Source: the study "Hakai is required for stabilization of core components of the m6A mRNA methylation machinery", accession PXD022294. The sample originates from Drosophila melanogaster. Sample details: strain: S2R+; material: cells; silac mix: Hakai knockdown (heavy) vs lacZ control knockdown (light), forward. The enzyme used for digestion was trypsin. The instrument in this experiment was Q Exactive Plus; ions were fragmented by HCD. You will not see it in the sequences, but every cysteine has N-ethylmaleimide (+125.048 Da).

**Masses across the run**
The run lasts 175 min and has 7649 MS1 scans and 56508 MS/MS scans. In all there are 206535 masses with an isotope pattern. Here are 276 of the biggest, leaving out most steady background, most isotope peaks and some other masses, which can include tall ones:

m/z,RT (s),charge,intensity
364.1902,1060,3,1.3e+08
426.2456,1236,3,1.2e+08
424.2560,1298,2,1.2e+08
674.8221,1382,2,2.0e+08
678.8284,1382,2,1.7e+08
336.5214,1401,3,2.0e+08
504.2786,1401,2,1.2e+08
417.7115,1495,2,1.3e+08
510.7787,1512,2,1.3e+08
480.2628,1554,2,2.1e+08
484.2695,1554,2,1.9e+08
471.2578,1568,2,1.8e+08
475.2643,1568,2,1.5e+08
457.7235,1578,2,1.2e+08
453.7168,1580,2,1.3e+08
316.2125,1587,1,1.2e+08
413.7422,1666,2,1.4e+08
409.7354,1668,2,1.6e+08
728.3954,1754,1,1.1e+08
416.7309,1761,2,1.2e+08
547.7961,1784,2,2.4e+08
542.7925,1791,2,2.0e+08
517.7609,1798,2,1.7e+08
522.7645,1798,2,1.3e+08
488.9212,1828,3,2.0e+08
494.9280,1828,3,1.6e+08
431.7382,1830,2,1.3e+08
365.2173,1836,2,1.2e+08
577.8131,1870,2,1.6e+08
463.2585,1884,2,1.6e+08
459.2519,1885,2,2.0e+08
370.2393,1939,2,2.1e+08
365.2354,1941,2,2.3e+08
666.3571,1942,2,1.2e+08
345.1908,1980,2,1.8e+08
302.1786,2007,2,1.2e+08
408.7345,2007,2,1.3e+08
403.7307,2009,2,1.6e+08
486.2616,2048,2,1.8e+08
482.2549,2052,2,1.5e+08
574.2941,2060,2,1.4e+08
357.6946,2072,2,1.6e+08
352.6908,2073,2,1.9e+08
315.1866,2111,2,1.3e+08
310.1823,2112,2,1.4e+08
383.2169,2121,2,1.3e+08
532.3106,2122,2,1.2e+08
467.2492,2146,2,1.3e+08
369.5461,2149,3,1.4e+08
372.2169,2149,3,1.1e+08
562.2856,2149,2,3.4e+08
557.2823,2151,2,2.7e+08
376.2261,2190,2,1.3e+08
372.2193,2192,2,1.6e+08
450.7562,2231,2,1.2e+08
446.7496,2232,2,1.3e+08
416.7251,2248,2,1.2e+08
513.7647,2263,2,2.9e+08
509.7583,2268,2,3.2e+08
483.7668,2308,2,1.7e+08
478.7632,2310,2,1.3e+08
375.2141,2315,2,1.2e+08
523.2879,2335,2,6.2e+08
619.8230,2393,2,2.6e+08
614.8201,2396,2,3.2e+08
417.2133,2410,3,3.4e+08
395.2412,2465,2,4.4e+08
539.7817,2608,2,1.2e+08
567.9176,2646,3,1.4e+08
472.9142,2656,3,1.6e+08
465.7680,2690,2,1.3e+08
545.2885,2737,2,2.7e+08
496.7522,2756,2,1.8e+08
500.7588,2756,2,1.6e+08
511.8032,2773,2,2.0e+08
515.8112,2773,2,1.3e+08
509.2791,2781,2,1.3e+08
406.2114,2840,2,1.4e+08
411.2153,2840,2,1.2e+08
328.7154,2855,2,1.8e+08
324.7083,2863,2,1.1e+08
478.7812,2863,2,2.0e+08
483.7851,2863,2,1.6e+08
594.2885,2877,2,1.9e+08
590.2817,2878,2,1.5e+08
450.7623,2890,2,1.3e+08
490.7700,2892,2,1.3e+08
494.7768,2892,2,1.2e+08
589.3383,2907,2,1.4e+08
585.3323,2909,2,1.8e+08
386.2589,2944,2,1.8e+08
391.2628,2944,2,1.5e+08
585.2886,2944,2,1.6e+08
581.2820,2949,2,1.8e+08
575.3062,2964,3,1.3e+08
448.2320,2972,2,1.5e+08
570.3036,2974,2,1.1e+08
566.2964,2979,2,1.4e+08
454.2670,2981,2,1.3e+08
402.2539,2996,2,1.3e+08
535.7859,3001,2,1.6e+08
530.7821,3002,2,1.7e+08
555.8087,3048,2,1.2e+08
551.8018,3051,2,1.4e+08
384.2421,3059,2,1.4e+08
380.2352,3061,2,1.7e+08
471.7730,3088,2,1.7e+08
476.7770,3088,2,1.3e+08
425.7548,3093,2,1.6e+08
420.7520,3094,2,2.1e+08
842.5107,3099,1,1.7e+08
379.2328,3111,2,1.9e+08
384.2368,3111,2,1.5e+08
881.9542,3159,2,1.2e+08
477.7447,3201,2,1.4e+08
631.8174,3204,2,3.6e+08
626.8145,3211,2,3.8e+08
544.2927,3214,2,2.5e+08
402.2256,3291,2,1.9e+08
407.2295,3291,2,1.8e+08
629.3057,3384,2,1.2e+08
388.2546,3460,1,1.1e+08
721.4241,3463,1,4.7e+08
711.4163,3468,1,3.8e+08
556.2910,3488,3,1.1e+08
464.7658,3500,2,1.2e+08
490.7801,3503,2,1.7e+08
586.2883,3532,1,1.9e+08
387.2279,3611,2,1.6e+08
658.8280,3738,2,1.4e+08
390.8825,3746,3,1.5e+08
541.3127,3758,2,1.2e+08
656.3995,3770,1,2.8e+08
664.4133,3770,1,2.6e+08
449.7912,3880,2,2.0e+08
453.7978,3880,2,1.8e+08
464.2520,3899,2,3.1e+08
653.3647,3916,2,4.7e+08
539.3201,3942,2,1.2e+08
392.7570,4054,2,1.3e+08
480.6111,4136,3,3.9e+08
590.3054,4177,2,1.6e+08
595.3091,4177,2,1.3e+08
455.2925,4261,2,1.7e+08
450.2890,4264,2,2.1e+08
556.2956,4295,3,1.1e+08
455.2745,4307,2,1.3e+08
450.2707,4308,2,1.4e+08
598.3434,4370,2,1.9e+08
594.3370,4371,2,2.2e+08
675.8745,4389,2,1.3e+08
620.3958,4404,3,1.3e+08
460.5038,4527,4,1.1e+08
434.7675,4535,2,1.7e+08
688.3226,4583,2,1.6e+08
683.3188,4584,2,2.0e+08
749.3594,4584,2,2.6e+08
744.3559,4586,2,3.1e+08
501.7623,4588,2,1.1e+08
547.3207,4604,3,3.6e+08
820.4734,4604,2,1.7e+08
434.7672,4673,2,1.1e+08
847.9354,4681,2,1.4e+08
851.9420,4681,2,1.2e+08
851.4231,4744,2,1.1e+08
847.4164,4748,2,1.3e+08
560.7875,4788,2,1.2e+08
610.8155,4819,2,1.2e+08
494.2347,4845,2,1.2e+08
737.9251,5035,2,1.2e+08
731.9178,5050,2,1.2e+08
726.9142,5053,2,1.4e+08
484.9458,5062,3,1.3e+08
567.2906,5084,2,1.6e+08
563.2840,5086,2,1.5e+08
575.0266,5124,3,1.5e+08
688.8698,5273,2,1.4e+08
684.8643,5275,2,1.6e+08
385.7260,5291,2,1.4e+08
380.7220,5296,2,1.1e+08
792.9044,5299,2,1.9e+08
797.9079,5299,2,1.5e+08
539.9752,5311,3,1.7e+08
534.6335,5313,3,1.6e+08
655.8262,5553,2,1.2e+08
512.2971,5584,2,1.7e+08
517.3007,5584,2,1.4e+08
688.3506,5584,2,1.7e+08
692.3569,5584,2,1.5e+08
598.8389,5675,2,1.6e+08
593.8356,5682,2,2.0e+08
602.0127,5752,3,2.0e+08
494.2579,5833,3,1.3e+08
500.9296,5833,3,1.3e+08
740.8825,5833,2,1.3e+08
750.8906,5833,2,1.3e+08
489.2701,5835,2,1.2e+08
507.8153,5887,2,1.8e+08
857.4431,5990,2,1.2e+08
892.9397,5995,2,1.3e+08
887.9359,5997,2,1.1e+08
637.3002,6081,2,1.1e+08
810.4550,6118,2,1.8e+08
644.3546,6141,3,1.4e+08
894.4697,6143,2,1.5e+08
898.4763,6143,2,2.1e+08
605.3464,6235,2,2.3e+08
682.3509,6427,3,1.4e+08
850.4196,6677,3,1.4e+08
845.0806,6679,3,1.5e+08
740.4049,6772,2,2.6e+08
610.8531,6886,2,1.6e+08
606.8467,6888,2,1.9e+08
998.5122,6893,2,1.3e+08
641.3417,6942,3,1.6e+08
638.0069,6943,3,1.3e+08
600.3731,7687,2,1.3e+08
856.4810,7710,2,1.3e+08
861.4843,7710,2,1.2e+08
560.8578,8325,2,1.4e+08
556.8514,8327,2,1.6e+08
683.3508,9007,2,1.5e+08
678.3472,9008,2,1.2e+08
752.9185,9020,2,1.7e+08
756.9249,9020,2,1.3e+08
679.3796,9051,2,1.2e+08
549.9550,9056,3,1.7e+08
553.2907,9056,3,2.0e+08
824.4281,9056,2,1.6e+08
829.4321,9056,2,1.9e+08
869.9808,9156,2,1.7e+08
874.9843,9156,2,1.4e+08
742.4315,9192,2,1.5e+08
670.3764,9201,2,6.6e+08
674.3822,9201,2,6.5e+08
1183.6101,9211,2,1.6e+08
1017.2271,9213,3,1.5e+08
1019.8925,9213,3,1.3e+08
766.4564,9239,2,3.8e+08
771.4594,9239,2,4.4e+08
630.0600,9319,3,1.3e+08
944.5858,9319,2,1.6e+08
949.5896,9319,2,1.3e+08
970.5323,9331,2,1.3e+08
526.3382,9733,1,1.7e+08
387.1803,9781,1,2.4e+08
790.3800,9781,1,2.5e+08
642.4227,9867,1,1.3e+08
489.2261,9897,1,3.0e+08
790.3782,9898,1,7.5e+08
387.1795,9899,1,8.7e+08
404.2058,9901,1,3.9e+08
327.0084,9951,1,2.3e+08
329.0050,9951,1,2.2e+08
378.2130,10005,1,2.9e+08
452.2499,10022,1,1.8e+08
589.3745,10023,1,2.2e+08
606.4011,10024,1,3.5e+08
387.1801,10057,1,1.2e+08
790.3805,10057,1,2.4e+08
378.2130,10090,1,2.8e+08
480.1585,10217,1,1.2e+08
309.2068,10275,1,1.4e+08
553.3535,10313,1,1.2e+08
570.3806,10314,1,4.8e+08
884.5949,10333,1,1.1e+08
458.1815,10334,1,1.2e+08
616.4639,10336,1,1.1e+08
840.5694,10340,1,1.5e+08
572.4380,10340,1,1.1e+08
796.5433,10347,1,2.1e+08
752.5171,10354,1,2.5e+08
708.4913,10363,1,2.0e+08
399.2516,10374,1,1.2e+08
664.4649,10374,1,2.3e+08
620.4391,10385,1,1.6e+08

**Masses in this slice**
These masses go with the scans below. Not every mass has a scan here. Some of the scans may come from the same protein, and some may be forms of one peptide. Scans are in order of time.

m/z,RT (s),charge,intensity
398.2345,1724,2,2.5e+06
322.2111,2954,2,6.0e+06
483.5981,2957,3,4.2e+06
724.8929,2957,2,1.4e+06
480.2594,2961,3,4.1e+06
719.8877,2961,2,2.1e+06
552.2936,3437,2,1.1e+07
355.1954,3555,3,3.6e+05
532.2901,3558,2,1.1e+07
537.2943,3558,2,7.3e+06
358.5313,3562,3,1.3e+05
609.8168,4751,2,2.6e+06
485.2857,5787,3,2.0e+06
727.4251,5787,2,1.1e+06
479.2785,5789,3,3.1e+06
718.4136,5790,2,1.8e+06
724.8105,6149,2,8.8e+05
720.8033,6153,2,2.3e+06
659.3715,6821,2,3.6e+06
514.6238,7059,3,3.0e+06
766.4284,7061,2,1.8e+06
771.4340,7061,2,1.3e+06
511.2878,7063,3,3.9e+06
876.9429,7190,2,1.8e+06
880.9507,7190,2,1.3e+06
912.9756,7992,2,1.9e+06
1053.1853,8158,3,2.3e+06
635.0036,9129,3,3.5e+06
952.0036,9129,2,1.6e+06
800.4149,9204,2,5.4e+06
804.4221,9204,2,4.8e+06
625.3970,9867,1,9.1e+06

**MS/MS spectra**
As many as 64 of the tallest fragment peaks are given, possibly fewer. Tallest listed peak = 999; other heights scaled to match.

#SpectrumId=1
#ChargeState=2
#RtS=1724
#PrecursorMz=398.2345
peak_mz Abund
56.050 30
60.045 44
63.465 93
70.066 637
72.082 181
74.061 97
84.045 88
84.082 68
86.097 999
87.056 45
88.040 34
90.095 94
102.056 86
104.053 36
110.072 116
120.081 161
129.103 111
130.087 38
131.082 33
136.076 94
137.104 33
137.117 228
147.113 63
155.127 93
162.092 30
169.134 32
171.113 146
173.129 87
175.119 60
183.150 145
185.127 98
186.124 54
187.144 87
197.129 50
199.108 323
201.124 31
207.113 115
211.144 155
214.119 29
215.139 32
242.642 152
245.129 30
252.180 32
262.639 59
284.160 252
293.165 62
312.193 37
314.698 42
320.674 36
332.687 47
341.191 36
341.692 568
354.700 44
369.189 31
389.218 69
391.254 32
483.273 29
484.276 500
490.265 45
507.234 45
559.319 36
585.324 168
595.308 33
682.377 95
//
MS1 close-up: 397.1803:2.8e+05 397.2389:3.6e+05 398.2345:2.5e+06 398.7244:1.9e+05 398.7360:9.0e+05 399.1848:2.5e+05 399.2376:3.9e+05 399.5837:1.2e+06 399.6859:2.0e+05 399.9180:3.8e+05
Peaks accounted for: 185.127: y1 +R[Label:13C(6)15N(4)] | 484.276: y4 +PTT | 242.642: y4^2 | 585.324: y5 +T | 293.165: y5^2 | 682.377: y6 +P | 341.692: y6^2 | 211.144: b2 +LP | 312.193: b3 +T | 284.160: y5-H2O^2 | 332.687: y6-H2O^2 | 183.150: a2 | 171.113: int. PT-CO | 199.108: int. PT | 70.066: imm. P | 74.061: imm. T | 86.097: imm. L/I
Call: LPTPTTR[Label:13C(6)15N(4)] (prob. 85%)

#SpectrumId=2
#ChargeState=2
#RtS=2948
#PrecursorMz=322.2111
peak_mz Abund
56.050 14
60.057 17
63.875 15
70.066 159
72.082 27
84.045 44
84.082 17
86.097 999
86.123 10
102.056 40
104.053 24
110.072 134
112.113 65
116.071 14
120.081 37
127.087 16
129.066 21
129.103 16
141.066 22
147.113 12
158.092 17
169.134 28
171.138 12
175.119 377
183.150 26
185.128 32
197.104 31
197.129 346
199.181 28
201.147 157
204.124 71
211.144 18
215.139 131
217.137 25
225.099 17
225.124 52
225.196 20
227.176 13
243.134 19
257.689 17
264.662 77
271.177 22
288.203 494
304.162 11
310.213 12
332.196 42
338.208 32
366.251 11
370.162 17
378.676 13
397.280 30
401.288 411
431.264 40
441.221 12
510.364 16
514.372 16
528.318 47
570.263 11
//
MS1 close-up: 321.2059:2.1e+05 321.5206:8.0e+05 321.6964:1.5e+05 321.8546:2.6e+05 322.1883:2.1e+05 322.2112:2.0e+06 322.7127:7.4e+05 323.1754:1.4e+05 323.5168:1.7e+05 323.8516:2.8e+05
Peaks accounted for: no assignments
Call: not identified

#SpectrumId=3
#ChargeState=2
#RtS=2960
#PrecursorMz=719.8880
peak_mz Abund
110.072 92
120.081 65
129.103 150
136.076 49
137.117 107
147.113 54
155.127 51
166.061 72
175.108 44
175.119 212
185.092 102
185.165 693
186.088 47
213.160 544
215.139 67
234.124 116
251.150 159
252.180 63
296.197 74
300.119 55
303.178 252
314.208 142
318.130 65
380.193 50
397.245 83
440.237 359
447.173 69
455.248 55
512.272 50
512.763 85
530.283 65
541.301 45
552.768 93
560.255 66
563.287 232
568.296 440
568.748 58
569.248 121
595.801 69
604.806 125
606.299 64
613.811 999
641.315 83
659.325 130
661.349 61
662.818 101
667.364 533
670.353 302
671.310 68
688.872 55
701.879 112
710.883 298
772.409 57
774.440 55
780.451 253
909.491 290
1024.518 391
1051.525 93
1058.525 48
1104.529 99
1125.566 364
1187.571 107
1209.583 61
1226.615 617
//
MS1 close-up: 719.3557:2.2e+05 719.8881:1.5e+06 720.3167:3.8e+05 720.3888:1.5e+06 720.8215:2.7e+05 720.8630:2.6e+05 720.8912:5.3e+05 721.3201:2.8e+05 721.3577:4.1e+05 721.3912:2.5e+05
Peaks accounted for: 175.119: y1 +R | 303.178: y2 +Q | 440.237: y3 +H | 568.296: y4 +Q | 667.364: y5 +V | 780.451: y6 +I | 909.491: y7 +E | 455.248: y7^2 | 1024.518: y8 +D | 512.763: y8^2 | 1125.566: y9 +T | 563.287: y9^2 | 1226.615: y10 +T | 613.811: y10^2 | 670.353: y11^2 +L | 213.160: b2 +VL | 314.208: b3 +T | 530.283: b5 +TD | 659.325: b6 +E | 772.409: b7 +I | 1209.583: y10-NH3 | 604.806: y10-H2O^2 | 661.349: y11-H2O^2 | 296.197: b3-H2O | 397.245: b4-H2O | 512.272: b5-H2O | 641.315: b6-H2O | 185.165: a2 | 710.883: parent-H2O^2 | 215.139: int. LT | 300.119: int. TTD-H2O | 318.130: int. TTD | 447.173: int. TTDE | 110.072: imm. H
Call: VLTTDEIVQHQR (prob. 99%)

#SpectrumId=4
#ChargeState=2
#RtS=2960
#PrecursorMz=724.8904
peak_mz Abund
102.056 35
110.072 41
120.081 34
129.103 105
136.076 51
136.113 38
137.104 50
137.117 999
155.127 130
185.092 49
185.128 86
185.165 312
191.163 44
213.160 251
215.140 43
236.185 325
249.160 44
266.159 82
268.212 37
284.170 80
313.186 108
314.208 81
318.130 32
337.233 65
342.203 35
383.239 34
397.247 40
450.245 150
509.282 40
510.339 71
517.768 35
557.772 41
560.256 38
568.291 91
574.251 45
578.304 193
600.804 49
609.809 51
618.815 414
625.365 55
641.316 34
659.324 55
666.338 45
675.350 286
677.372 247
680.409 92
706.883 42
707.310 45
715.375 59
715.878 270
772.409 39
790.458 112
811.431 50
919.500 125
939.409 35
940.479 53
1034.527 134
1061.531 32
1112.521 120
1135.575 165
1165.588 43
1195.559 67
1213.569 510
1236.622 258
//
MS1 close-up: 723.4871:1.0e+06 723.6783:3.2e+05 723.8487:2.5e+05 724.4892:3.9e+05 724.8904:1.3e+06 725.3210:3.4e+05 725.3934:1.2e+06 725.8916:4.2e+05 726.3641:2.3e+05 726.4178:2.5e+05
Compared with scan 3, this peptide measures about 10.00 Da heavier. Shared peaks include that scan's b2, b3, b6 and b7. Moved by the same mass: that scan's y1 to 185.128, y2 to 313.186, y3 to 450.245, y4 to 578.304, y5 to 677.372.
Peaks accounted for: 185.128: y1 +R[Label:13C(6)15N(4)] | 313.186: y2 +Q | 450.245: y3 +H | 578.304: y4 +Q | 677.372: y5 +V | 790.458: y6 +I | 919.500: y7 +E | 1034.527: y8 +D | 517.768: y8^2 | 1135.575: y9 +T | 568.291: y9^2 | 1236.622: y10 +T | 618.815: y10^2 | 213.160: b2 +VL | 314.208: b3 +T | 659.324: b6 +TDE | 772.409: b7 +I | 609.809: y10-H2O^2 | 397.247: b4-H2O | 641.316: b6-H2O | 185.165: a2 | 215.140: int. LT | 318.130: int. TTD | 342.203: int. EIV | 102.056: imm. E | 110.072: imm. H
Call: VLTTDEIVQHQR[Label:13C(6)15N(4)] (prob. 99%)

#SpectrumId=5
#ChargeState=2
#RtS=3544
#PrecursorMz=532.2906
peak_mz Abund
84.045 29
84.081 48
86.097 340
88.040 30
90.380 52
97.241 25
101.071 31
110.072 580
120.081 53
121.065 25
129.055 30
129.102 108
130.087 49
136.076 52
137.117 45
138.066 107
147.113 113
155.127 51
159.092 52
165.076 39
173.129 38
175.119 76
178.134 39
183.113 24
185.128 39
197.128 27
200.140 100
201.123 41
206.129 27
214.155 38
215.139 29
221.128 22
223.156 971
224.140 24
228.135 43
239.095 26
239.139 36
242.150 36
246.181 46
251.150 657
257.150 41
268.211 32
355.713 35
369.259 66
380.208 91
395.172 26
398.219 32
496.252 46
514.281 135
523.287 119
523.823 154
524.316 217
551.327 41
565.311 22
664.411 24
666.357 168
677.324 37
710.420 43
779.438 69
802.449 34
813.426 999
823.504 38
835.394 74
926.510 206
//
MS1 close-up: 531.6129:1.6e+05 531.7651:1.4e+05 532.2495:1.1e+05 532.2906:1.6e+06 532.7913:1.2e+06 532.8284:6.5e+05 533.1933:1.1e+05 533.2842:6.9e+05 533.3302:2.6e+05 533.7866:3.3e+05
Peaks accounted for: 175.119: y1 +R | 496.252: y4 +YAS | 666.357: y6 +GI | 813.426: y7 +F | 926.510: y8 +I | 251.150: b2 +HI | 398.219: b3 +F | 380.208: b3-H2O | 223.156: a2 | 523.287: parent-H2O^2 | 86.097: imm. L/I | 110.072: imm. H | 120.081: imm. F | 136.076: imm. Y
Call: HIFGIYASR (prob. 99%)

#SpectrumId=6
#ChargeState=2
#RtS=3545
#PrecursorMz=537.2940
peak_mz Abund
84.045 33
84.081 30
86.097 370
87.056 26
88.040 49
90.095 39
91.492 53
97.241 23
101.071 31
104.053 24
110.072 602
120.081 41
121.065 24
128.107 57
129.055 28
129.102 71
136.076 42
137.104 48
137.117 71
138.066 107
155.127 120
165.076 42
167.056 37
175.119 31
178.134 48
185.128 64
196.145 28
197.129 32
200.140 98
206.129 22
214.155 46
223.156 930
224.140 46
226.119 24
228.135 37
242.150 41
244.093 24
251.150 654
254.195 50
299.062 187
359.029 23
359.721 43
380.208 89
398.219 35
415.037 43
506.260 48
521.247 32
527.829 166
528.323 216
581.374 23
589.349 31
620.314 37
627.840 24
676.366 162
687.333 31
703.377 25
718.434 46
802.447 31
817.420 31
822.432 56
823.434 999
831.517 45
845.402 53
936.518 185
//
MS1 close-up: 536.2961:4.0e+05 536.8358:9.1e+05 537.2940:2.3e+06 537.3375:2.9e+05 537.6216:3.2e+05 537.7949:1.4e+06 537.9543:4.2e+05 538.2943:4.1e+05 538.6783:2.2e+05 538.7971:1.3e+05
Compared with scan 5, the neutral mass is about 10.01 Da heavier. Recurring here: that scan's b2 and b3. Moved by the same mass: that scan's y1 to 185.128, y4 to 506.260, y6 to 676.366, y7 to 823.434, y8 to 936.518.
Peaks accounted for: 185.128: y1 +R[Label:13C(6)15N(4)] | 506.260: y4 +YAS | 676.366: y6 +GI | 823.434: y7 +F | 936.518: y8 +I | 251.150: b2 +HI | 398.219: b3 +F | 380.208: b3-H2O | 223.156: a2 | 86.097: imm. L/I | 110.072: imm. H | 120.081: imm. F | 136.076: imm. Y
Call: HIFGIYASR[Label:13C(6)15N(4)] (prob. 98%)

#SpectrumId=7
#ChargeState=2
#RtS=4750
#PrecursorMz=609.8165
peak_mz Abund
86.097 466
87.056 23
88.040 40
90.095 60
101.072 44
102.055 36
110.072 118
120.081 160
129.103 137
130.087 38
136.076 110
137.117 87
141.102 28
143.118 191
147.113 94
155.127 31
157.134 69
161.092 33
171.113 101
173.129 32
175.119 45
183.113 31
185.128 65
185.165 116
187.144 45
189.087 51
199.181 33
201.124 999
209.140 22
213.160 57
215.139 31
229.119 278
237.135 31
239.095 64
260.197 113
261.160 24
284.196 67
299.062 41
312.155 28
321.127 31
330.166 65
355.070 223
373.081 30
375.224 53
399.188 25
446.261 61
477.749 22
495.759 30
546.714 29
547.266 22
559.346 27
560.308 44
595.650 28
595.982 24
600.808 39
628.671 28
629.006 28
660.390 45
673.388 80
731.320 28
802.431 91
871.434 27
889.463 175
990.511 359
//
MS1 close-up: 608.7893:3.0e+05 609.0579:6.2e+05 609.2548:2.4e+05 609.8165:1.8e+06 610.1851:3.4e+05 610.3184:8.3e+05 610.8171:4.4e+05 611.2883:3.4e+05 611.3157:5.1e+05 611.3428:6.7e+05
Peaks accounted for: 147.113: y1 +K | 260.197: y2 +I | 375.224: y3 +D | 446.261: y4 +A | 559.346: y5 +L | 673.388: y6 +N | 802.431: y7 +E | 889.463: y8 +S | 990.511: y9 +T | 495.759: y9^2 | 229.119: b2 +DI | 330.166: b3 +T | 129.103: y1-H2O | 130.087: y1-NH3 | 312.155: b3-H2O | 399.188: b4-H2O | 88.040: a1 | 201.124: a2 | 600.808: parent-H2O^2 | 157.134: int. LA-CO | 161.092: int. TS-CO | 185.128: int. LA | 187.144: int. IT-CO | 189.087: int. TS | 215.139: int. IT | 86.097: imm. L/I | 87.056: imm. N | 102.055: imm. E
Call: DITSENLADIK (prob. 99%)

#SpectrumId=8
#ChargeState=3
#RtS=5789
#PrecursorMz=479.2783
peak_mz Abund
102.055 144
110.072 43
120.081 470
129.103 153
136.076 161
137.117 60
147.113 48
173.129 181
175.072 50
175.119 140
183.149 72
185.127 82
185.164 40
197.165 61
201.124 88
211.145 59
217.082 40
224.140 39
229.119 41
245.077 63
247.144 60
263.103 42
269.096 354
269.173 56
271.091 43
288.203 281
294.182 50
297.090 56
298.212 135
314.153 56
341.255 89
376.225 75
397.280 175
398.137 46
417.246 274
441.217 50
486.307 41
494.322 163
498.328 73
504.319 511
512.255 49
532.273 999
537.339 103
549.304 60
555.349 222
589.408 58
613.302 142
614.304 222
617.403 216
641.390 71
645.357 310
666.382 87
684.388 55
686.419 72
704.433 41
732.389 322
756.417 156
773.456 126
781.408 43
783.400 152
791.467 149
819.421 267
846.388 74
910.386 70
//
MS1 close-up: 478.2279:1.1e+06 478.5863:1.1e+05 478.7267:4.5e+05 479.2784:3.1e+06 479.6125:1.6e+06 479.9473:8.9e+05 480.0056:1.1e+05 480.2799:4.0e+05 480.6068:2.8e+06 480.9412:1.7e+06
Peaks accounted for: 175.119: y1 +R | 288.203: y2 +L | 417.246: y3 +E | 532.273: y4 +D | 645.357: y5 +L | 732.389: y6 +S | 819.421: y7 +S | 341.255: b3 +KLV | 504.319: b4 +Y | 617.403: b5 +I | 704.433: b6 +S | 791.467: b7 +S | 486.307: b4-H2O | 686.419: b6-H2O | 773.456: b7-H2O | 589.408: a5 | 173.129: int. IS-CO | 175.072: int. SS | 201.124: int. IS | 217.082: int. DE-CO | 229.119: int. LD | 245.077: int. DE | 376.225: int. LVY | 102.055: imm. E | 136.076: imm. Y
Call: KLVYISSLDELR (prob. 99%)

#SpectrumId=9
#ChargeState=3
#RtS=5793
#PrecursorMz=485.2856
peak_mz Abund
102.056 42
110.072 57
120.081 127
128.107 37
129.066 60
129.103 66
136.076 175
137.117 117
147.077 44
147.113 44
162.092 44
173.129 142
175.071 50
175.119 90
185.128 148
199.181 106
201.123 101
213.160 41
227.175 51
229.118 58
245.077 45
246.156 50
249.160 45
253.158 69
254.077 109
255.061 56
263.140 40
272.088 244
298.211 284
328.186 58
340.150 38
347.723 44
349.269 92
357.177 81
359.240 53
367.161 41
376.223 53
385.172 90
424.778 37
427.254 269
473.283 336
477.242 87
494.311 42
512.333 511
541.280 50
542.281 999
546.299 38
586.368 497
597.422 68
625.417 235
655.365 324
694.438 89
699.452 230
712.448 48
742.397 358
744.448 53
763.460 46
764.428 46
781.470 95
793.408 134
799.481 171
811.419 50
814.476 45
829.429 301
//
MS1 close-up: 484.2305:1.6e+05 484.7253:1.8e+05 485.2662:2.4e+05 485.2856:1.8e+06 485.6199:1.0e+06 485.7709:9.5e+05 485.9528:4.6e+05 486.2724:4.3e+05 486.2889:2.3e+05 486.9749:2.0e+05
Peaks accounted for: 185.128: y1 +R[Label:13C(6)15N(4)] | 298.211: y2 +L | 427.254: y3 +E | 542.281: y4 +D | 655.365: y5 +L | 328.186: y5^2 | 742.397: y6 +S | 829.429: y7 +S | 349.269: b3 +K[Label:13C(6)15N(2)]LV | 512.333: b4 +Y | 625.417: b5 +I | 712.448: b6 +S | 799.481: b7 +S | 811.419: y7-H2O | 694.438: b6-H2O | 347.723: b6-H2O^2 | 781.470: b7-H2O | 597.422: a5 | 147.077: int. SS-CO | 173.129: int. IS-CO | 175.071: int. SS | 201.123: int. IS | 213.160: int. LV | 229.118: int. LD | 245.077: int. DE | 263.140: int. VY | 376.223: int. LVY | 102.056: imm. E | 136.076: imm. Y
Call: K[Label:13C(6)15N(2)]LVYISSLDELR[Label:13C(6)15N(4)] (prob. 99%)

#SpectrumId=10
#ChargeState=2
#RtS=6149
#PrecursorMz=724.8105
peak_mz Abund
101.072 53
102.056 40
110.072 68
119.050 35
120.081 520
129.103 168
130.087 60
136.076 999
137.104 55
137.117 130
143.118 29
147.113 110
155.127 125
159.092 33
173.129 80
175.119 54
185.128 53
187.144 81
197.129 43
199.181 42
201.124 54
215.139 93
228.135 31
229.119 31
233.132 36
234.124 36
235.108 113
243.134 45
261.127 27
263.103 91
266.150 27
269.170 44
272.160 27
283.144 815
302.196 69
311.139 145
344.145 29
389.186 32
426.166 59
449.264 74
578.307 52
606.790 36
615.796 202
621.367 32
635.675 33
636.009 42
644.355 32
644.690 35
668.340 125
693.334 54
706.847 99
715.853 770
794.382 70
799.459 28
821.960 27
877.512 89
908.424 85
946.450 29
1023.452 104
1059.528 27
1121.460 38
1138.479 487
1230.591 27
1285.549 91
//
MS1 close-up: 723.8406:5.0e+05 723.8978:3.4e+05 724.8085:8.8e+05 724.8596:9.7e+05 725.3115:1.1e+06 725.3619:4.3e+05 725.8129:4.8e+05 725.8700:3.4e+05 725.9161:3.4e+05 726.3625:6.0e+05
Peaks accounted for: 155.127: y1 +K[Label:13C(6)15N(2)] | 302.196: y2 +F | 449.264: y3 +F | 578.307: y4 +E | 693.334: y5 +D | 794.382: y6 +T | 908.424: y7 +N | 1023.452: y8 +D | 1138.479: y9 +D | 1285.549: y10 +F | 311.139: b2 +YF | 426.166: b3 +D | 137.117: y1-H2O | 389.186: y6-NH3^2 | 1121.460: y9-NH3 | 283.144: a2 | 235.108: int. FD-CO | 263.103: int. FD | 102.056: imm. E | 120.081: imm. F | 136.076: imm. Y
Call: YFDDNTDEFFK[Label:13C(6)15N(2)] (prob. 99%)

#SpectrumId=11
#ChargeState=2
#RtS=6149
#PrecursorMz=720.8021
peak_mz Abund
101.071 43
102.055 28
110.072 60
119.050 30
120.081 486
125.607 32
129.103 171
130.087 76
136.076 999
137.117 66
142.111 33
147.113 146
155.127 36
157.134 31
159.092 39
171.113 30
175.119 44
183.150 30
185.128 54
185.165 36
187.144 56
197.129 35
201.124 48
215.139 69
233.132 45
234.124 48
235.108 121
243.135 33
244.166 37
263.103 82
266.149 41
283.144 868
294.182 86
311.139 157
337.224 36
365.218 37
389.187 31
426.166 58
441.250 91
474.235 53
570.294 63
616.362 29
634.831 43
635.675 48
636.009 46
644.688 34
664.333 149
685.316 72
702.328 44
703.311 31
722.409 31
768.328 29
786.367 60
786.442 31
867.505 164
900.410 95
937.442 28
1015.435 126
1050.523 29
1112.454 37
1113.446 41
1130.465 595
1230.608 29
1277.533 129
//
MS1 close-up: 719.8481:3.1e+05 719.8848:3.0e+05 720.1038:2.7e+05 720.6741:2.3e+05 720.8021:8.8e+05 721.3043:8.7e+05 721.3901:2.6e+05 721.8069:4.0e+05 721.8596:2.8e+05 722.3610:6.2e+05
Relative to scan 10, this peptide measures about 8.02 Da lighter. Shared peaks include scan 10's b2 and b3. Shifted by that mass: scan 10's y1 to 147.113, y2 to 294.182, y3 to 441.250, y4 to 570.294, y5 to 685.316.
Peaks accounted for: 147.113: y1 +K | 294.182: y2 +F | 441.250: y3 +F | 570.294: y4 +E | 685.316: y5 +D | 786.367: y6 +T | 900.410: y7 +N | 1015.435: y8 +D | 1130.465: y9 +D | 1277.533: y10 +F | 311.139: b2 +YF | 426.166: b3 +D | 129.103: y1-H2O | 130.087: y1-NH3 | 1112.454: y9-H2O | 1113.446: y9-NH3 | 283.144: a2 | 235.108: int. FD-CO | 263.103: int. FD | 102.055: imm. E | 120.081: imm. F | 136.076: imm. Y
Call: YFDDNTDEFFK (prob. 99%)

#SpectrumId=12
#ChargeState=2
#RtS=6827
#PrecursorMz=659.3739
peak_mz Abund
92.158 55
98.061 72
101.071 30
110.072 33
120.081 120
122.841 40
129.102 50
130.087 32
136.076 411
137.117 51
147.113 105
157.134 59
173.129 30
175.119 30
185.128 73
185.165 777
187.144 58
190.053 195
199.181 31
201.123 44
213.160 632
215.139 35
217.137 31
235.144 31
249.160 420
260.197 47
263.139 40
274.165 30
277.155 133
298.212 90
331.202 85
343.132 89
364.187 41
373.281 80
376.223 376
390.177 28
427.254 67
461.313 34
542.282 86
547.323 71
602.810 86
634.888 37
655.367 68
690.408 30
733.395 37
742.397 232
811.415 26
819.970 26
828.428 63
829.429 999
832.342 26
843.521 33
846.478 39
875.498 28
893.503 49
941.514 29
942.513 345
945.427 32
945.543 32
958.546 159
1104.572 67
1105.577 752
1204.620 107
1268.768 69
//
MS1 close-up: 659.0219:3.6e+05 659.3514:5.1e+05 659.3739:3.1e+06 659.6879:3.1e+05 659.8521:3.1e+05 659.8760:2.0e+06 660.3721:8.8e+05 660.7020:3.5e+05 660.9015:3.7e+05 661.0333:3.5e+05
Against scan 9, this peptide measures about 136.10 Da lighter. The peaks in common include that scan's y1, y2, y3, y4, y5, y6 and y7. Moved by the same mass: that scan's b4 to 376.223 (b3 here).
Peaks accounted for: 185.128: y1 +R[Label:13C(6)15N(4)] | 298.212: y2 +L | 427.254: y3 +E | 542.282: y4 +D | 655.367: y5 +L | 742.397: y6 +S | 829.429: y7 +S | 942.513: y8 +I | 1105.577: y9 +Y | 213.160: b2 +LV | 376.223: b3 +Y | 811.415: y7-H2O | 185.165: a2 | 173.129: int. IS-CO | 201.123: int. IS | 235.144: int. VY-CO | 249.160: int. YI-CO | 263.139: int. VY | 277.155: int. YI | 364.187: int. YIS | 136.076: imm. Y
Call: LVYISSLDELR[Label:13C(6)15N(4)] (prob. 90%)

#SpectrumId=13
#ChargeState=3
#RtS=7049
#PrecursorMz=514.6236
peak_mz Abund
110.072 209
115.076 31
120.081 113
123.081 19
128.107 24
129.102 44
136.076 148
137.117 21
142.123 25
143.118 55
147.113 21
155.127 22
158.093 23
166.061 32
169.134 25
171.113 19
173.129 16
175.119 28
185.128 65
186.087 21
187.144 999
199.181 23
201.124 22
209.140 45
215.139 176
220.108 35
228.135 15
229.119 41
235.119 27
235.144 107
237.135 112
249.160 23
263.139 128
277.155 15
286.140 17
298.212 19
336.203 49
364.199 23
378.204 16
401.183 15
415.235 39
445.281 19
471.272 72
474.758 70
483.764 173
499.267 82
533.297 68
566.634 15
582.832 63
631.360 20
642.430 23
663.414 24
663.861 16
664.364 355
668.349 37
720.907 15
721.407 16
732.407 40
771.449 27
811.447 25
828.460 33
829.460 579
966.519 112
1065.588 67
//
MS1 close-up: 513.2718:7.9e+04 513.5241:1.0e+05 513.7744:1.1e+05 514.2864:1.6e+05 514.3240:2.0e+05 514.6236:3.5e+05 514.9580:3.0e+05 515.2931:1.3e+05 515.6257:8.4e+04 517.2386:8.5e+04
Peaks accounted for: 185.128: y1 +R[Label:13C(6)15N(4)] | 298.212: y2 +I | 445.281: y3 +F | 631.360: y4 +W | 732.407: y5 +T | 829.460: y6 +P | 415.235: y6^2 | 966.519: y7 +H | 483.764: y7^2 | 1065.588: y8 +V | 533.297: y8^2 | 582.832: y9^2 +V | 664.364: y10^2 +Y | 720.907: y11^2 +L | 215.139: b2 +TL | 378.204: b3 +Y | 811.447: y6-H2O | 474.758: y7-H2O^2 | 187.144: a2 | 209.140: int. VH-CO | 235.119: int. HP | 235.144: int. YV-CO | 237.135: int. VH | 249.160: int. LY-CO | 263.139: int. YV | 277.155: int. LY | 336.203: int. VVH | 499.267: int. YVVH | 110.072: imm. H | 120.081: imm. F | 136.076: imm. Y | 721.407: y11^2 iso1
Call: TLYVVHPTWFIR[Label:13C(6)15N(4)] (prob. 99%)

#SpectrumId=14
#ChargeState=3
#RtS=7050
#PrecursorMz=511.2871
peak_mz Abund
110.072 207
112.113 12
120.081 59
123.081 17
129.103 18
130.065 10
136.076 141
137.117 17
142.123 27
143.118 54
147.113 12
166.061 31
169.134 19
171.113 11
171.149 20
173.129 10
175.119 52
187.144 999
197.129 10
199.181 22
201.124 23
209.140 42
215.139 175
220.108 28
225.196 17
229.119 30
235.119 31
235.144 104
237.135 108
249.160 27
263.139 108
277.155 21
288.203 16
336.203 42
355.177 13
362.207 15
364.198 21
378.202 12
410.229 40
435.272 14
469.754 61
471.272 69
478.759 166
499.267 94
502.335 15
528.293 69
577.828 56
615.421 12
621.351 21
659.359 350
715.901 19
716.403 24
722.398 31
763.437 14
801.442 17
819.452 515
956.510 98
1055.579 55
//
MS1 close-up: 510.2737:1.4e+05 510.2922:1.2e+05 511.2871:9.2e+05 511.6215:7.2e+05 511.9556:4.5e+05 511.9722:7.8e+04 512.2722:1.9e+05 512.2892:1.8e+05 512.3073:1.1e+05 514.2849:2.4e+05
Compared with scan 13, the neutral mass is about 10.01 Da lighter. The peaks in common include that scan's b2 and b3. Moved by the same mass: that scan's y1 to 175.119, y2 to 288.203, y3 to 435.272, y4 to 621.351, y5 to 722.398.
Peaks accounted for: 175.119: y1 +R | 288.203: y2 +I | 435.272: y3 +F | 621.351: y4 +W | 722.398: y5 +T | 819.452: y6 +P | 410.229: y6^2 | 956.510: y7 +H | 478.759: y7^2 | 1055.579: y8 +V | 528.293: y8^2 | 577.828: y9^2 +V | 659.359: y10^2 +Y | 715.901: y11^2 +L | 215.139: b2 +TL | 378.202: b3 +Y | 801.442: y6-H2O | 469.754: y7-H2O^2 | 197.129: b2-H2O | 187.144: a2 | 209.140: int. VH-CO | 235.119: int. HP | 235.144: int. YV-CO | 237.135: int. VH | 249.160: int. LY-CO | 263.139: int. YV | 277.155: int. LY | 336.203: int. VVH | 362.207: int. YVV | 499.267: int. YVVH | 110.072: imm. H | 120.081: imm. F | 136.076: imm. Y | 716.403: y11^2 iso1
Call: TLYVVHPTWFIR (prob. 99%)

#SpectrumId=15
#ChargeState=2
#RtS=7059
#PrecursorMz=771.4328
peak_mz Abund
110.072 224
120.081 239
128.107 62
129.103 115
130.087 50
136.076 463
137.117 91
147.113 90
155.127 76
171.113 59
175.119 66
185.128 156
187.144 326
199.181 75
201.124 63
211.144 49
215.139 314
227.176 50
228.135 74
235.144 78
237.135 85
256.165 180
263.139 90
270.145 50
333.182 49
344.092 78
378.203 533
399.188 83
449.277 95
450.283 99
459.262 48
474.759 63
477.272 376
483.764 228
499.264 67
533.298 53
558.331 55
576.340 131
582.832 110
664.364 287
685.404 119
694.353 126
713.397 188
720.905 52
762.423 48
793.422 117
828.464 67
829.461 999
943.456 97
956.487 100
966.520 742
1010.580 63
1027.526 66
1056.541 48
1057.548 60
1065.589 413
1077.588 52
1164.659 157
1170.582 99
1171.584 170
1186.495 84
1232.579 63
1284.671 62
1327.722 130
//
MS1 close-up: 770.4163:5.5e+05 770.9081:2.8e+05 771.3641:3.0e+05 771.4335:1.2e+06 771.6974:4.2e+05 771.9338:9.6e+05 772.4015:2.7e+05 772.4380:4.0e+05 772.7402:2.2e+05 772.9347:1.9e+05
Same neutral mass as scan 13, at another charge and at about the same time. Recurring here: scan 13's y6, y7, y7^2, y8, y8^2, y9^2, y10^2 and y11^2.
Peaks accounted for: 185.128: y1 +R[Label:13C(6)15N(4)] | 829.461: y6 | 966.520: y7 +H | 483.764: y7^2 | 1065.589: y8 +V | 533.298: y8^2 | 1164.659: y9 +V | 582.832: y9^2 | 1327.722: y10 +Y | 664.364: y10^2 | 720.905: y11^2 +L | 215.139: b2 +TL | 378.203: b3 +Y | 477.272: b4 +V | 576.340: b5 +V | 713.397: b6 +H | 474.759: y7-H2O^2 | 459.262: b4-H2O | 558.331: b5-H2O | 187.144: a2 | 449.277: a4 | 685.404: a6 | 762.423: parent-H2O^2 | 235.144: int. YV-CO | 237.135: int. VH | 263.139: int. YV | 499.264: int. YVVH | 110.072: imm. H | 120.081: imm. F | 136.076: imm. Y
Call: TLYVVHPTWFIR[Label:13C(6)15N(4)] (prob. 99%)

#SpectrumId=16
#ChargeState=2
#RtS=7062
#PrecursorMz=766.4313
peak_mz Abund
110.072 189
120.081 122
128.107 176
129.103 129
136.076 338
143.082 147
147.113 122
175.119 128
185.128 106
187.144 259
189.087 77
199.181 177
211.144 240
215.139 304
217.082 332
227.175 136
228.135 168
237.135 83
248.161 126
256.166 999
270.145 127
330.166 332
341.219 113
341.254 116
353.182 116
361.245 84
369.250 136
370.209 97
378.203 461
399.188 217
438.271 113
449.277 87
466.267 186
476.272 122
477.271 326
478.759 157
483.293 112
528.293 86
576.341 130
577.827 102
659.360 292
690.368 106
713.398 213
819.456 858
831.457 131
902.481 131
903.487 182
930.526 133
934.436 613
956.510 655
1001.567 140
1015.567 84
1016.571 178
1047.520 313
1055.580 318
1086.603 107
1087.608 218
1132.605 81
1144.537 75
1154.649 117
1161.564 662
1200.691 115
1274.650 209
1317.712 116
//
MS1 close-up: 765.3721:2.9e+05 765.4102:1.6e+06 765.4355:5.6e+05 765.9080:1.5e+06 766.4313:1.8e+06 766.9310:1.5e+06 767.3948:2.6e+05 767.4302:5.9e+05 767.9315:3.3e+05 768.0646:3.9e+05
Same neutral mass as scan 14, in a different charge state and at about the same time. Shared peaks include that scan's y1, y6, y7, y7^2, y8, y8^2, y9^2 and y10^2.
Peaks accounted for: 175.119: y1 +R | 819.456: y6 | 956.510: y7 +H | 478.759: y7^2 | 1055.580: y8 +V | 528.293: y8^2 | 1154.649: y9 +V | 577.827: y9^2 | 1317.712: y10 +Y | 659.360: y10^2 | 215.139: b2 +TL | 378.203: b3 +Y | 477.271: b4 +V | 576.341: b5 +V | 713.398: b6 +H | 187.144: a2 | 449.277: a4 | 110.072: imm. H | 120.081: imm. F | 136.076: imm. Y
Call: TLYVVHPTWFIR (prob. 90%)
Another precursor seems to contribute: AALLNLDEDVDLTK/2 at m/z 765.41, with 143.082: b2 | 147.113: y1 | 248.161: y2 | 256.166: b3 | 361.245: y3 | 369.250: b4 | 476.272: y4 | 483.293: b5 | 690.368: y6 | 934.436: y8 | 1047.520: y9 | 1161.564: y10 | 1274.650: y11

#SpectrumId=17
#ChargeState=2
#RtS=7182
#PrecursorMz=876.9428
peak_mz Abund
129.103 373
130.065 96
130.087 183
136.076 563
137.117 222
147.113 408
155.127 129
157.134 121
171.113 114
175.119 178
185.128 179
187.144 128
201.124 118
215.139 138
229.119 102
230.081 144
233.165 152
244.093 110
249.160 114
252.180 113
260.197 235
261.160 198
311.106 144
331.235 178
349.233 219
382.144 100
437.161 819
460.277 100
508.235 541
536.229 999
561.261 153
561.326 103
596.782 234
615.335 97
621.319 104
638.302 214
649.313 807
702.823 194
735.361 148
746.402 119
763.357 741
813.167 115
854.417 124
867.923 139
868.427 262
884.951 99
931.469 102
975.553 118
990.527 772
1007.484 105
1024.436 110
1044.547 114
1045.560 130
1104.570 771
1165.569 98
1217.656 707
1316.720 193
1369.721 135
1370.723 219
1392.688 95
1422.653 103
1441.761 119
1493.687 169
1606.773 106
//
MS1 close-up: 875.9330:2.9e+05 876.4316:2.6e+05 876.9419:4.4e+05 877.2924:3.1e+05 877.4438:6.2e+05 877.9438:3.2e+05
Peaks accounted for: 147.113: y1 +K | 260.197: y2 +I | 331.235: y3 +A | 460.277: y4 +E | 561.326: y5 +T | 746.402: y7 +NA | 990.527: y9 +PF | 1104.570: y10 +N | 1217.656: y11 +I | 1316.720: y12 +V | 437.161: b3 +CAH | 536.229: b4 +V | 649.313: b5 +I | 763.357: b6 +N | 1007.484: b8 +PF | 561.261: b9^2 +N | 596.782: b10^2 +A | 1422.653: b12 +TE | 1493.687: b13 +A | 1606.773: b14 +I | 129.103: y1-H2O | 130.087: y1-NH3 | 615.335: y6-NH3 | 638.302: b11-H2O^2 | 702.823: b12-H2O^2 | 508.235: a4 | 621.319: a5 | 735.361: a6 | 868.427: parent-NH3^2 | 157.134: int. AI-CO | 185.128: int. AI
Call: CAHVINPFNATEAIK (prob. 99%)

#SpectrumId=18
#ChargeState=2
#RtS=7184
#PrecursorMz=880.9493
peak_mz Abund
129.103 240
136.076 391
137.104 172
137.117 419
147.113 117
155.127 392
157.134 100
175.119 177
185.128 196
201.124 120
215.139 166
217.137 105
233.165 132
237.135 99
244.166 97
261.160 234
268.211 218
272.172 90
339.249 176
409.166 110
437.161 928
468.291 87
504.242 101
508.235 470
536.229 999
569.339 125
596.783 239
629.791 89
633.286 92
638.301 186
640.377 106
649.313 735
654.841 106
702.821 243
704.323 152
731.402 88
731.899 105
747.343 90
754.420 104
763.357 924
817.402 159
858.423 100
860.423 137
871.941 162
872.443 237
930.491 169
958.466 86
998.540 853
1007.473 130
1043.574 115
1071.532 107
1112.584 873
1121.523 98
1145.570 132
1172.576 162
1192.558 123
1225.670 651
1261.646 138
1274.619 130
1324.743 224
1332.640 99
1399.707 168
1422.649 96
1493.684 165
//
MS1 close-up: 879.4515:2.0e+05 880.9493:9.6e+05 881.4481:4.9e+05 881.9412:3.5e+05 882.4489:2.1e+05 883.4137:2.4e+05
Against scan 17, this peptide measures about 8.01 Da heavier. Shared peaks include that scan's b3, b4, b5, b6, b8, b10^2, b12 and b13. Moved by the same mass: scan 17's y1 to 155.127, y2 to 268.211, y3 to 339.249, y4 to 468.291, y5 to 569.339.
Peaks accounted for: 155.127: y1 +K[Label:13C(6)15N(2)] | 268.211: y2 +I | 339.249: y3 +A | 468.291: y4 +E | 569.339: y5 +T | 640.377: y6 +A | 754.420: y7 +N | 998.540: y9 +PF | 1112.584: y10 +N | 1225.670: y11 +I | 1324.743: y12 +V | 731.402: y13^2 +H | 437.161: b3 +CAH | 536.229: b4 +V | 649.313: b5 +I | 763.357: b6 +N | 1007.473: b8 +PF | 504.242: b8^2 | 1121.523: b9 +N | 1192.558: b10 +A | 596.783: b10^2 | 1422.649: b12 +TE | 1493.684: b13 +A | 747.343: b13^2 | 137.117: y1-H2O | 638.301: b11-H2O^2 | 702.821: b12-H2O^2 | 409.166: a3 | 508.235: a4 | 871.941: parent-H2O^2 | 872.443: parent-NH3^2 | 157.134: int. AI-CO | 185.128: int. AI | 237.135: int. HV | 731.899: y13^2 iso1
Call: CAHVINPFNATEAIK[Label:13C(6)15N(2)] (prob. 99%)

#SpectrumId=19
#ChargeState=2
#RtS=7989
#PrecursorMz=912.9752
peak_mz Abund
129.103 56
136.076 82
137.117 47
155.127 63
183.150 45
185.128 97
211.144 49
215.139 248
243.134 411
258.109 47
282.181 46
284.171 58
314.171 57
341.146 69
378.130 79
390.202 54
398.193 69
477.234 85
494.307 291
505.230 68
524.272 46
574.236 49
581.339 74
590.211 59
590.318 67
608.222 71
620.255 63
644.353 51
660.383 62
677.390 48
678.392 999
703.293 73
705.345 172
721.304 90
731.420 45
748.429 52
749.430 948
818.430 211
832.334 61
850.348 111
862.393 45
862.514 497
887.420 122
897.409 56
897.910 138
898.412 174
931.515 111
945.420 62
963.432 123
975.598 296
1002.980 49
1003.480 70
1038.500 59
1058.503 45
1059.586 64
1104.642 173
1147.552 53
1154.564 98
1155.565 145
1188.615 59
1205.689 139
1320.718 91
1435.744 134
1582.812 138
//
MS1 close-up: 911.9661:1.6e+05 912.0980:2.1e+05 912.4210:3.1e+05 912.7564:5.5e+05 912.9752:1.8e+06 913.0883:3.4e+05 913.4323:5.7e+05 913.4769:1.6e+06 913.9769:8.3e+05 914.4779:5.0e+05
Peaks accounted for: 155.127: y1 +K[Label:13C(6)15N(2)] | 284.171: y2 +E | 494.307: y4 +PL | 581.339: y5 +S | 678.392: y6 +P | 749.430: y7 +A | 862.514: y8 +L | 975.598: y9 +L | 1104.642: y10 +E | 1205.689: y11 +T | 1320.718: y12 +D | 1435.744: y13 +D | 1582.812: y14 +F | 243.134: b2 +LE | 390.202: b3 +F | 505.230: b4 +D | 620.255: b5 +D | 721.304: b6 +T | 850.348: b7 +E | 963.432: b8 +L | 1147.552: b10 +LA | 137.117: y1-H2O | 660.383: y6-H2O | 731.420: y7-H2O | 703.293: b6-H2O | 832.334: b7-H2O | 945.420: b8-H2O | 1058.503: b9-H2O | 215.139: a2 | 477.234: a4 | 183.150: int. PL-CO | 185.128: int. LA | 211.144: int. PL | 282.181: int. LAP | 378.130: int. FDD | 524.272: int. PSPLE
Call: LEFDDTELLAPSPLEK[Label:13C(6)15N(2)] (prob. 99%)

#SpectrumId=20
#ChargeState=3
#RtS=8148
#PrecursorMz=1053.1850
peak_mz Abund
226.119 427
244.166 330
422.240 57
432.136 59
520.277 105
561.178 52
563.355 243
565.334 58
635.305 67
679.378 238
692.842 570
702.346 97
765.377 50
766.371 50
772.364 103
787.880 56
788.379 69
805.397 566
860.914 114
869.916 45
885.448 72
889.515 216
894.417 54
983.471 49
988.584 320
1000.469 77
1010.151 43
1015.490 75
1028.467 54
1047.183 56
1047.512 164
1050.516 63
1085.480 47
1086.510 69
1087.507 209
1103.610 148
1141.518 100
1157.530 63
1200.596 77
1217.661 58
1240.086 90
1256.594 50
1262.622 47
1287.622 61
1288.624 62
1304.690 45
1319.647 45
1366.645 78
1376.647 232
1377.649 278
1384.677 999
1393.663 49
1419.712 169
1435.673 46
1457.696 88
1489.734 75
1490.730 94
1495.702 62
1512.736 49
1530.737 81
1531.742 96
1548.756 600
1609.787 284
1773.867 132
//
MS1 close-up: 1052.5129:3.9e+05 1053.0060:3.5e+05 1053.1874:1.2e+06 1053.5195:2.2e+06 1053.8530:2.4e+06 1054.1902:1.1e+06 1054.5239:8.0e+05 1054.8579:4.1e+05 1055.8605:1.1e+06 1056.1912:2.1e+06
Peaks accounted for: 244.166: y2 +PK | 520.277: y4 +FE | 635.305: y5 +D | 772.364: y6 +H | 885.448: y7 +L | 1000.469: y8 +D | 1087.507: y9 +S | 1200.596: y10 +L | 1287.622: y11 +S | 1384.677: y12 +P | 692.842: y12^2 | 1512.736: y13 +Q | 1609.787: y14 +P | 805.397: y14^2 | 869.916: y15^2 +E | 1085.480: y19^2 | 1240.086: y22^2 +PIV | 1015.490: y28^3 | 565.334: b6 | 679.378: b7 +N | 889.515: b9 +PI | 988.584: b10 +V | 1103.610: b11 +D | 1217.661: b12 +N | 1304.690: b13 +S | 1419.712: b14 +D | 1548.756: b15 +E | 1773.867: b17 +PQ | 1319.647: b25^2 | 1457.696: b27^2 +FE | 1495.702: y13-NH3 | 860.914: y15-H2O^2 | 1530.737: b15-H2O | 1531.742: b15-NH3 | 1047.183: parent-H2O^3 | 1047.512: parent-NH3^3 | 226.119: int. PQ | 432.136: int. DNSD | 1288.624: y11 iso1
Call: LP[Oxidation]GPAINPIVDNSDEPQPSLSDLHDFEPK (prob. 70%)

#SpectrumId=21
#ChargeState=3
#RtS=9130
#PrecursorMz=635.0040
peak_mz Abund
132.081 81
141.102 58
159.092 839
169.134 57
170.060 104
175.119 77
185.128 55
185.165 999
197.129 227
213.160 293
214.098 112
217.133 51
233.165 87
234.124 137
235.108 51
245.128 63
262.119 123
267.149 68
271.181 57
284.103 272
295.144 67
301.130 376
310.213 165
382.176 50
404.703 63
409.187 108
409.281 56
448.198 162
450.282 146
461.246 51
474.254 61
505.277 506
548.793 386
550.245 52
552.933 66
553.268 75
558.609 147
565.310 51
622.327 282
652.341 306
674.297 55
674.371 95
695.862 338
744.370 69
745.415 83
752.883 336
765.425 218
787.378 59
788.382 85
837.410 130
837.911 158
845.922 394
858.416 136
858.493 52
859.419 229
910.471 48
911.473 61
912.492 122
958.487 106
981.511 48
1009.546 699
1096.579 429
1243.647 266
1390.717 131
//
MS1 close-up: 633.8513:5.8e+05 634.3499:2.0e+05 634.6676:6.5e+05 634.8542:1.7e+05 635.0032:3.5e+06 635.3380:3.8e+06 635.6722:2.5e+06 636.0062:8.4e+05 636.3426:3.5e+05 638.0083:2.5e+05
Peaks accounted for: 175.119: y1 +R | 450.282: y3 +KF | 565.310: y4 +D | 652.341: y5 +S | 765.425: y6 +I | 912.492: y7 +F | 1009.546: y8 +P | 505.277: y8^2 | 1096.579: y9 +S | 548.793: y9^2 | 1243.647: y10 +F | 622.327: y10^2 | 1390.717: y11 +F | 695.862: y11^2 | 752.883: y12^2 +N | 845.922: y13^2 +W | 213.160: b2 +VI | 217.133: y3-NH3^2 | 744.370: y12-NH3^2 | 837.410: y13-NH3^2 | 185.165: a2 | 234.124: int. NF-CO | 235.108: int. FS | 245.128: int. PF | 262.119: int. NF | 267.149: int. FF-CO | 295.144: int. FF | 301.130: int. WN | 382.176: int. FFS | 409.187: int. NFF | 448.198: int. WNF | 159.092: imm. W | 837.911: y13-NH3^2 iso1
Call: VIWNFFSPFISDKFR (prob. 99%)

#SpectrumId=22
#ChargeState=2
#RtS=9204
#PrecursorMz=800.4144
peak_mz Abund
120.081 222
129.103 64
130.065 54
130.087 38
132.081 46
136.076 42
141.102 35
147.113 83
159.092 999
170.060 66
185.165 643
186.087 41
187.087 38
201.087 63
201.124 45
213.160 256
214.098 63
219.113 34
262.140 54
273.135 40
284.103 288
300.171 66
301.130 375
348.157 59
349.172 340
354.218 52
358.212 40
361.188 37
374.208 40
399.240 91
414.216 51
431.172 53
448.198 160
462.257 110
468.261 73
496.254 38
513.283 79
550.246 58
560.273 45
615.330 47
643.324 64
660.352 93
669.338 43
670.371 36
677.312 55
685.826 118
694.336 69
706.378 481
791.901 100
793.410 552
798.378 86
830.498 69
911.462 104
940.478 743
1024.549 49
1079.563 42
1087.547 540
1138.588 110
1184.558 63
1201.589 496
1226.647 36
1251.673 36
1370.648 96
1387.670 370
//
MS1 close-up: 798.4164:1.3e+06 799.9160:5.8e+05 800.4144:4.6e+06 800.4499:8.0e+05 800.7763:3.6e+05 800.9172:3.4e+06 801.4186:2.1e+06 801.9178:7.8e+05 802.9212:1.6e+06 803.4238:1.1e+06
Relative to scan 21, this peptide measures about 303.18 Da lighter. Recurring here: that scan's b2. Shifted by that mass: scan 21's y4 to 262.140 (y2 here), y5 to 349.172 (y3 here), y6 to 462.257 (y4 here), y8 to 706.378 (y6 here), y9 to 793.410 (y7 here).
Peaks accounted for: 147.113: y1 +K | 262.140: y2 +D | 349.172: y3 +S | 462.257: y4 +I | 706.378: y6 +PF | 793.410: y7 +S | 940.478: y8 +F | 1087.547: y9 +F | 1201.589: y10 +N | 1387.670: y11 +W | 694.336: y11^2 | 213.160: b2 +VI | 399.240: b3 +W | 513.283: b4 +N | 660.352: b5 +F | 129.103: y1-H2O | 130.087: y1-NH3 | 1184.558: y10-NH3 | 1370.648: y11-NH3 | 685.826: y11-NH3^2 | 496.254: b4-NH3 | 643.324: b5-NH3 | 185.165: a2 | 791.901: parent-NH3^2 | 201.124: int. IS | 273.135: int. WN-CO | 300.171: int. IW | 301.130: int. WN | 358.212: int. PFI | 414.216: int. IWN | 448.198: int. WNF | 560.273: int. PFISD | 120.081: imm. F | 159.092: imm. W
Call: VIWNFFSPFISDK (prob. 99%)

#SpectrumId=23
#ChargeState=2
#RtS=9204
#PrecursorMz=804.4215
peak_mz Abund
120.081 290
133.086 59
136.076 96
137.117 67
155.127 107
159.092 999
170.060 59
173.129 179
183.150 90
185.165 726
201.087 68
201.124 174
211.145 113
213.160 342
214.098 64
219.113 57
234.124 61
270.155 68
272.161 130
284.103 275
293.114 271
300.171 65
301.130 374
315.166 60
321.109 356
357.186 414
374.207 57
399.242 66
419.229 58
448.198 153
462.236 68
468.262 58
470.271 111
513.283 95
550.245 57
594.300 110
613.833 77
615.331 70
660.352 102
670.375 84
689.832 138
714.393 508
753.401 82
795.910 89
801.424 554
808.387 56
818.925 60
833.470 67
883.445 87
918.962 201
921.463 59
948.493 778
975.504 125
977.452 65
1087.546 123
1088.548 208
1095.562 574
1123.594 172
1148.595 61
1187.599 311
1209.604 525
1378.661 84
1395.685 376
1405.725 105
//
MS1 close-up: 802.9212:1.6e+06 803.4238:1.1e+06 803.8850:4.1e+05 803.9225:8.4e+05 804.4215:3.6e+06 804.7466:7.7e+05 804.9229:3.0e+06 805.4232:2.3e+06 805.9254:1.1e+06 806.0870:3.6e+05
Compared with scan 22, the neutral mass is about 8.01 Da heavier. The peaks in common include scan 22's b2, b3, b4 and b5. Moved by the same mass: that scan's y1 to 155.127, y2 to 270.155, y3 to 357.186, y4 to 470.271, y6 to 714.393.
Peaks accounted for: 155.127: y1 +K[Label:13C(6)15N(2)] | 270.155: y2 +D | 357.186: y3 +S | 470.271: y4 +I | 714.393: y6 +PF | 801.424: y7 +S | 948.493: y8 +F | 1095.562: y9 +F | 1209.604: y10 +N | 1395.685: y11 +W | 213.160: b2 +VI | 399.242: b3 +W | 513.283: b4 +N | 660.352: b5 +F | 137.117: y1-H2O | 1378.661: y11-NH3 | 689.832: y11-NH3^2 | 185.165: a2 | 795.910: parent-NH3^2 | 173.129: int. IS-CO | 201.124: int. IS | 300.171: int. IW | 301.130: int. WN | 448.198: int. WNF | 120.081: imm. F | 159.092: imm. W
Call: VIWNFFSPFISDK[Label:13C(6)15N(2)] (prob. 99%)

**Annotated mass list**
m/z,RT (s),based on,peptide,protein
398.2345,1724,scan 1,LPTPTTR[Label:13C(6)15N(4)],ari-1
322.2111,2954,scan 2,unassigned,-
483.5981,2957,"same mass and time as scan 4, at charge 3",VLTTDEIVQHQR[Label:13C(6)15N(4)],ari-1
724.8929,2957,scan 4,VLTTDEIVQHQR[Label:13C(6)15N(4)],ari-1
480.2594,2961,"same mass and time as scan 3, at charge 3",VLTTDEIVQHQR,ari-1
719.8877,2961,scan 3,VLTTDEIVQHQR,ari-1
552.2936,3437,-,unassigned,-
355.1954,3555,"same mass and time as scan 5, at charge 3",HIFGIYASR,RhoGAP68F
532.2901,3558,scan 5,HIFGIYASR,RhoGAP68F
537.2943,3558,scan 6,HIFGIYASR[Label:13C(6)15N(4)],RhoGAP68F
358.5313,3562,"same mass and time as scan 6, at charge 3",HIFGIYASR[Label:13C(6)15N(4)],RhoGAP68F
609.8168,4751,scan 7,DITSENLADIK,ari-1
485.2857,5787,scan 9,K[Label:13C(6)15N(2)]LVYISSLDELR[Label:13C(6)15N(4)],RhoGAP68F
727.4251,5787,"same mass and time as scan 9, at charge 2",K[Label:13C(6)15N(2)]LVYISSLDELR[Label:13C(6)15N(4)],RhoGAP68F
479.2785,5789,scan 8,KLVYISSLDELR,RhoGAP68F
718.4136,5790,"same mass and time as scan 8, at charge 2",KLVYISSLDELR,RhoGAP68F
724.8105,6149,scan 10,YFDDNTDEFFK[Label:13C(6)15N(2)],ari-1
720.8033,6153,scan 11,YFDDNTDEFFK,ari-1
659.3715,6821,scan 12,LVYISSLDELR[Label:13C(6)15N(4)],RhoGAP68F
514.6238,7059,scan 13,TLYVVHPTWFIR[Label:13C(6)15N(4)],RhoGAP68F
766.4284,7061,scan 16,TLYVVHPTWFIR,RhoGAP68F
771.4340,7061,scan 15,TLYVVHPTWFIR[Label:13C(6)15N(4)],RhoGAP68F
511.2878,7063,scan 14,TLYVVHPTWFIR,RhoGAP68F
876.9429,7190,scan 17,CAHVINPFNATEAIK,ari-1
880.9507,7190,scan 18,CAHVINPFNATEAIK[Label:13C(6)15N(2)],ari-1
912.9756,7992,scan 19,LEFDDTELLAPSPLEK[Label:13C(6)15N(2)],RhoGAP68F
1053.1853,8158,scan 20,LP[Oxidation]GPAINPIVDNSDEPQPSLSDLHDFEPK (uncertain),"RhoGAP68F, if the peptide is right"
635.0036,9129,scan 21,VIWNFFSPFISDKFR,RhoGAP68F
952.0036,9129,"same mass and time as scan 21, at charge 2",VIWNFFSPFISDKFR,RhoGAP68F
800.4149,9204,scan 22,VIWNFFSPFISDK,RhoGAP68F
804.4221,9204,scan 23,VIWNFFSPFISDK[Label:13C(6)15N(2)],RhoGAP68F
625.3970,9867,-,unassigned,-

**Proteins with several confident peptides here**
- Scans 1, 3, 4, 7, 10, 11, 17 and 18: 5 peptides of E3 ubiquitin-protein ligase ariadne-1 (ari-1, Q94981). These scans cover residues 51-62, 74-80, 97-122 and 459-469 of its 503 residues.
- Scans 5, 6, 8, 9, 12, 13, 14, 15, 16, 19, 21, 22 and 23: 7 peptides of Rho GTPase-activating protein 68F (RhoGAP68F, Q9VTU3). These scans cover residues 40-55, 112-120, 183-209 and 211-222 of its 476 residues. Scan 20 may belong here too.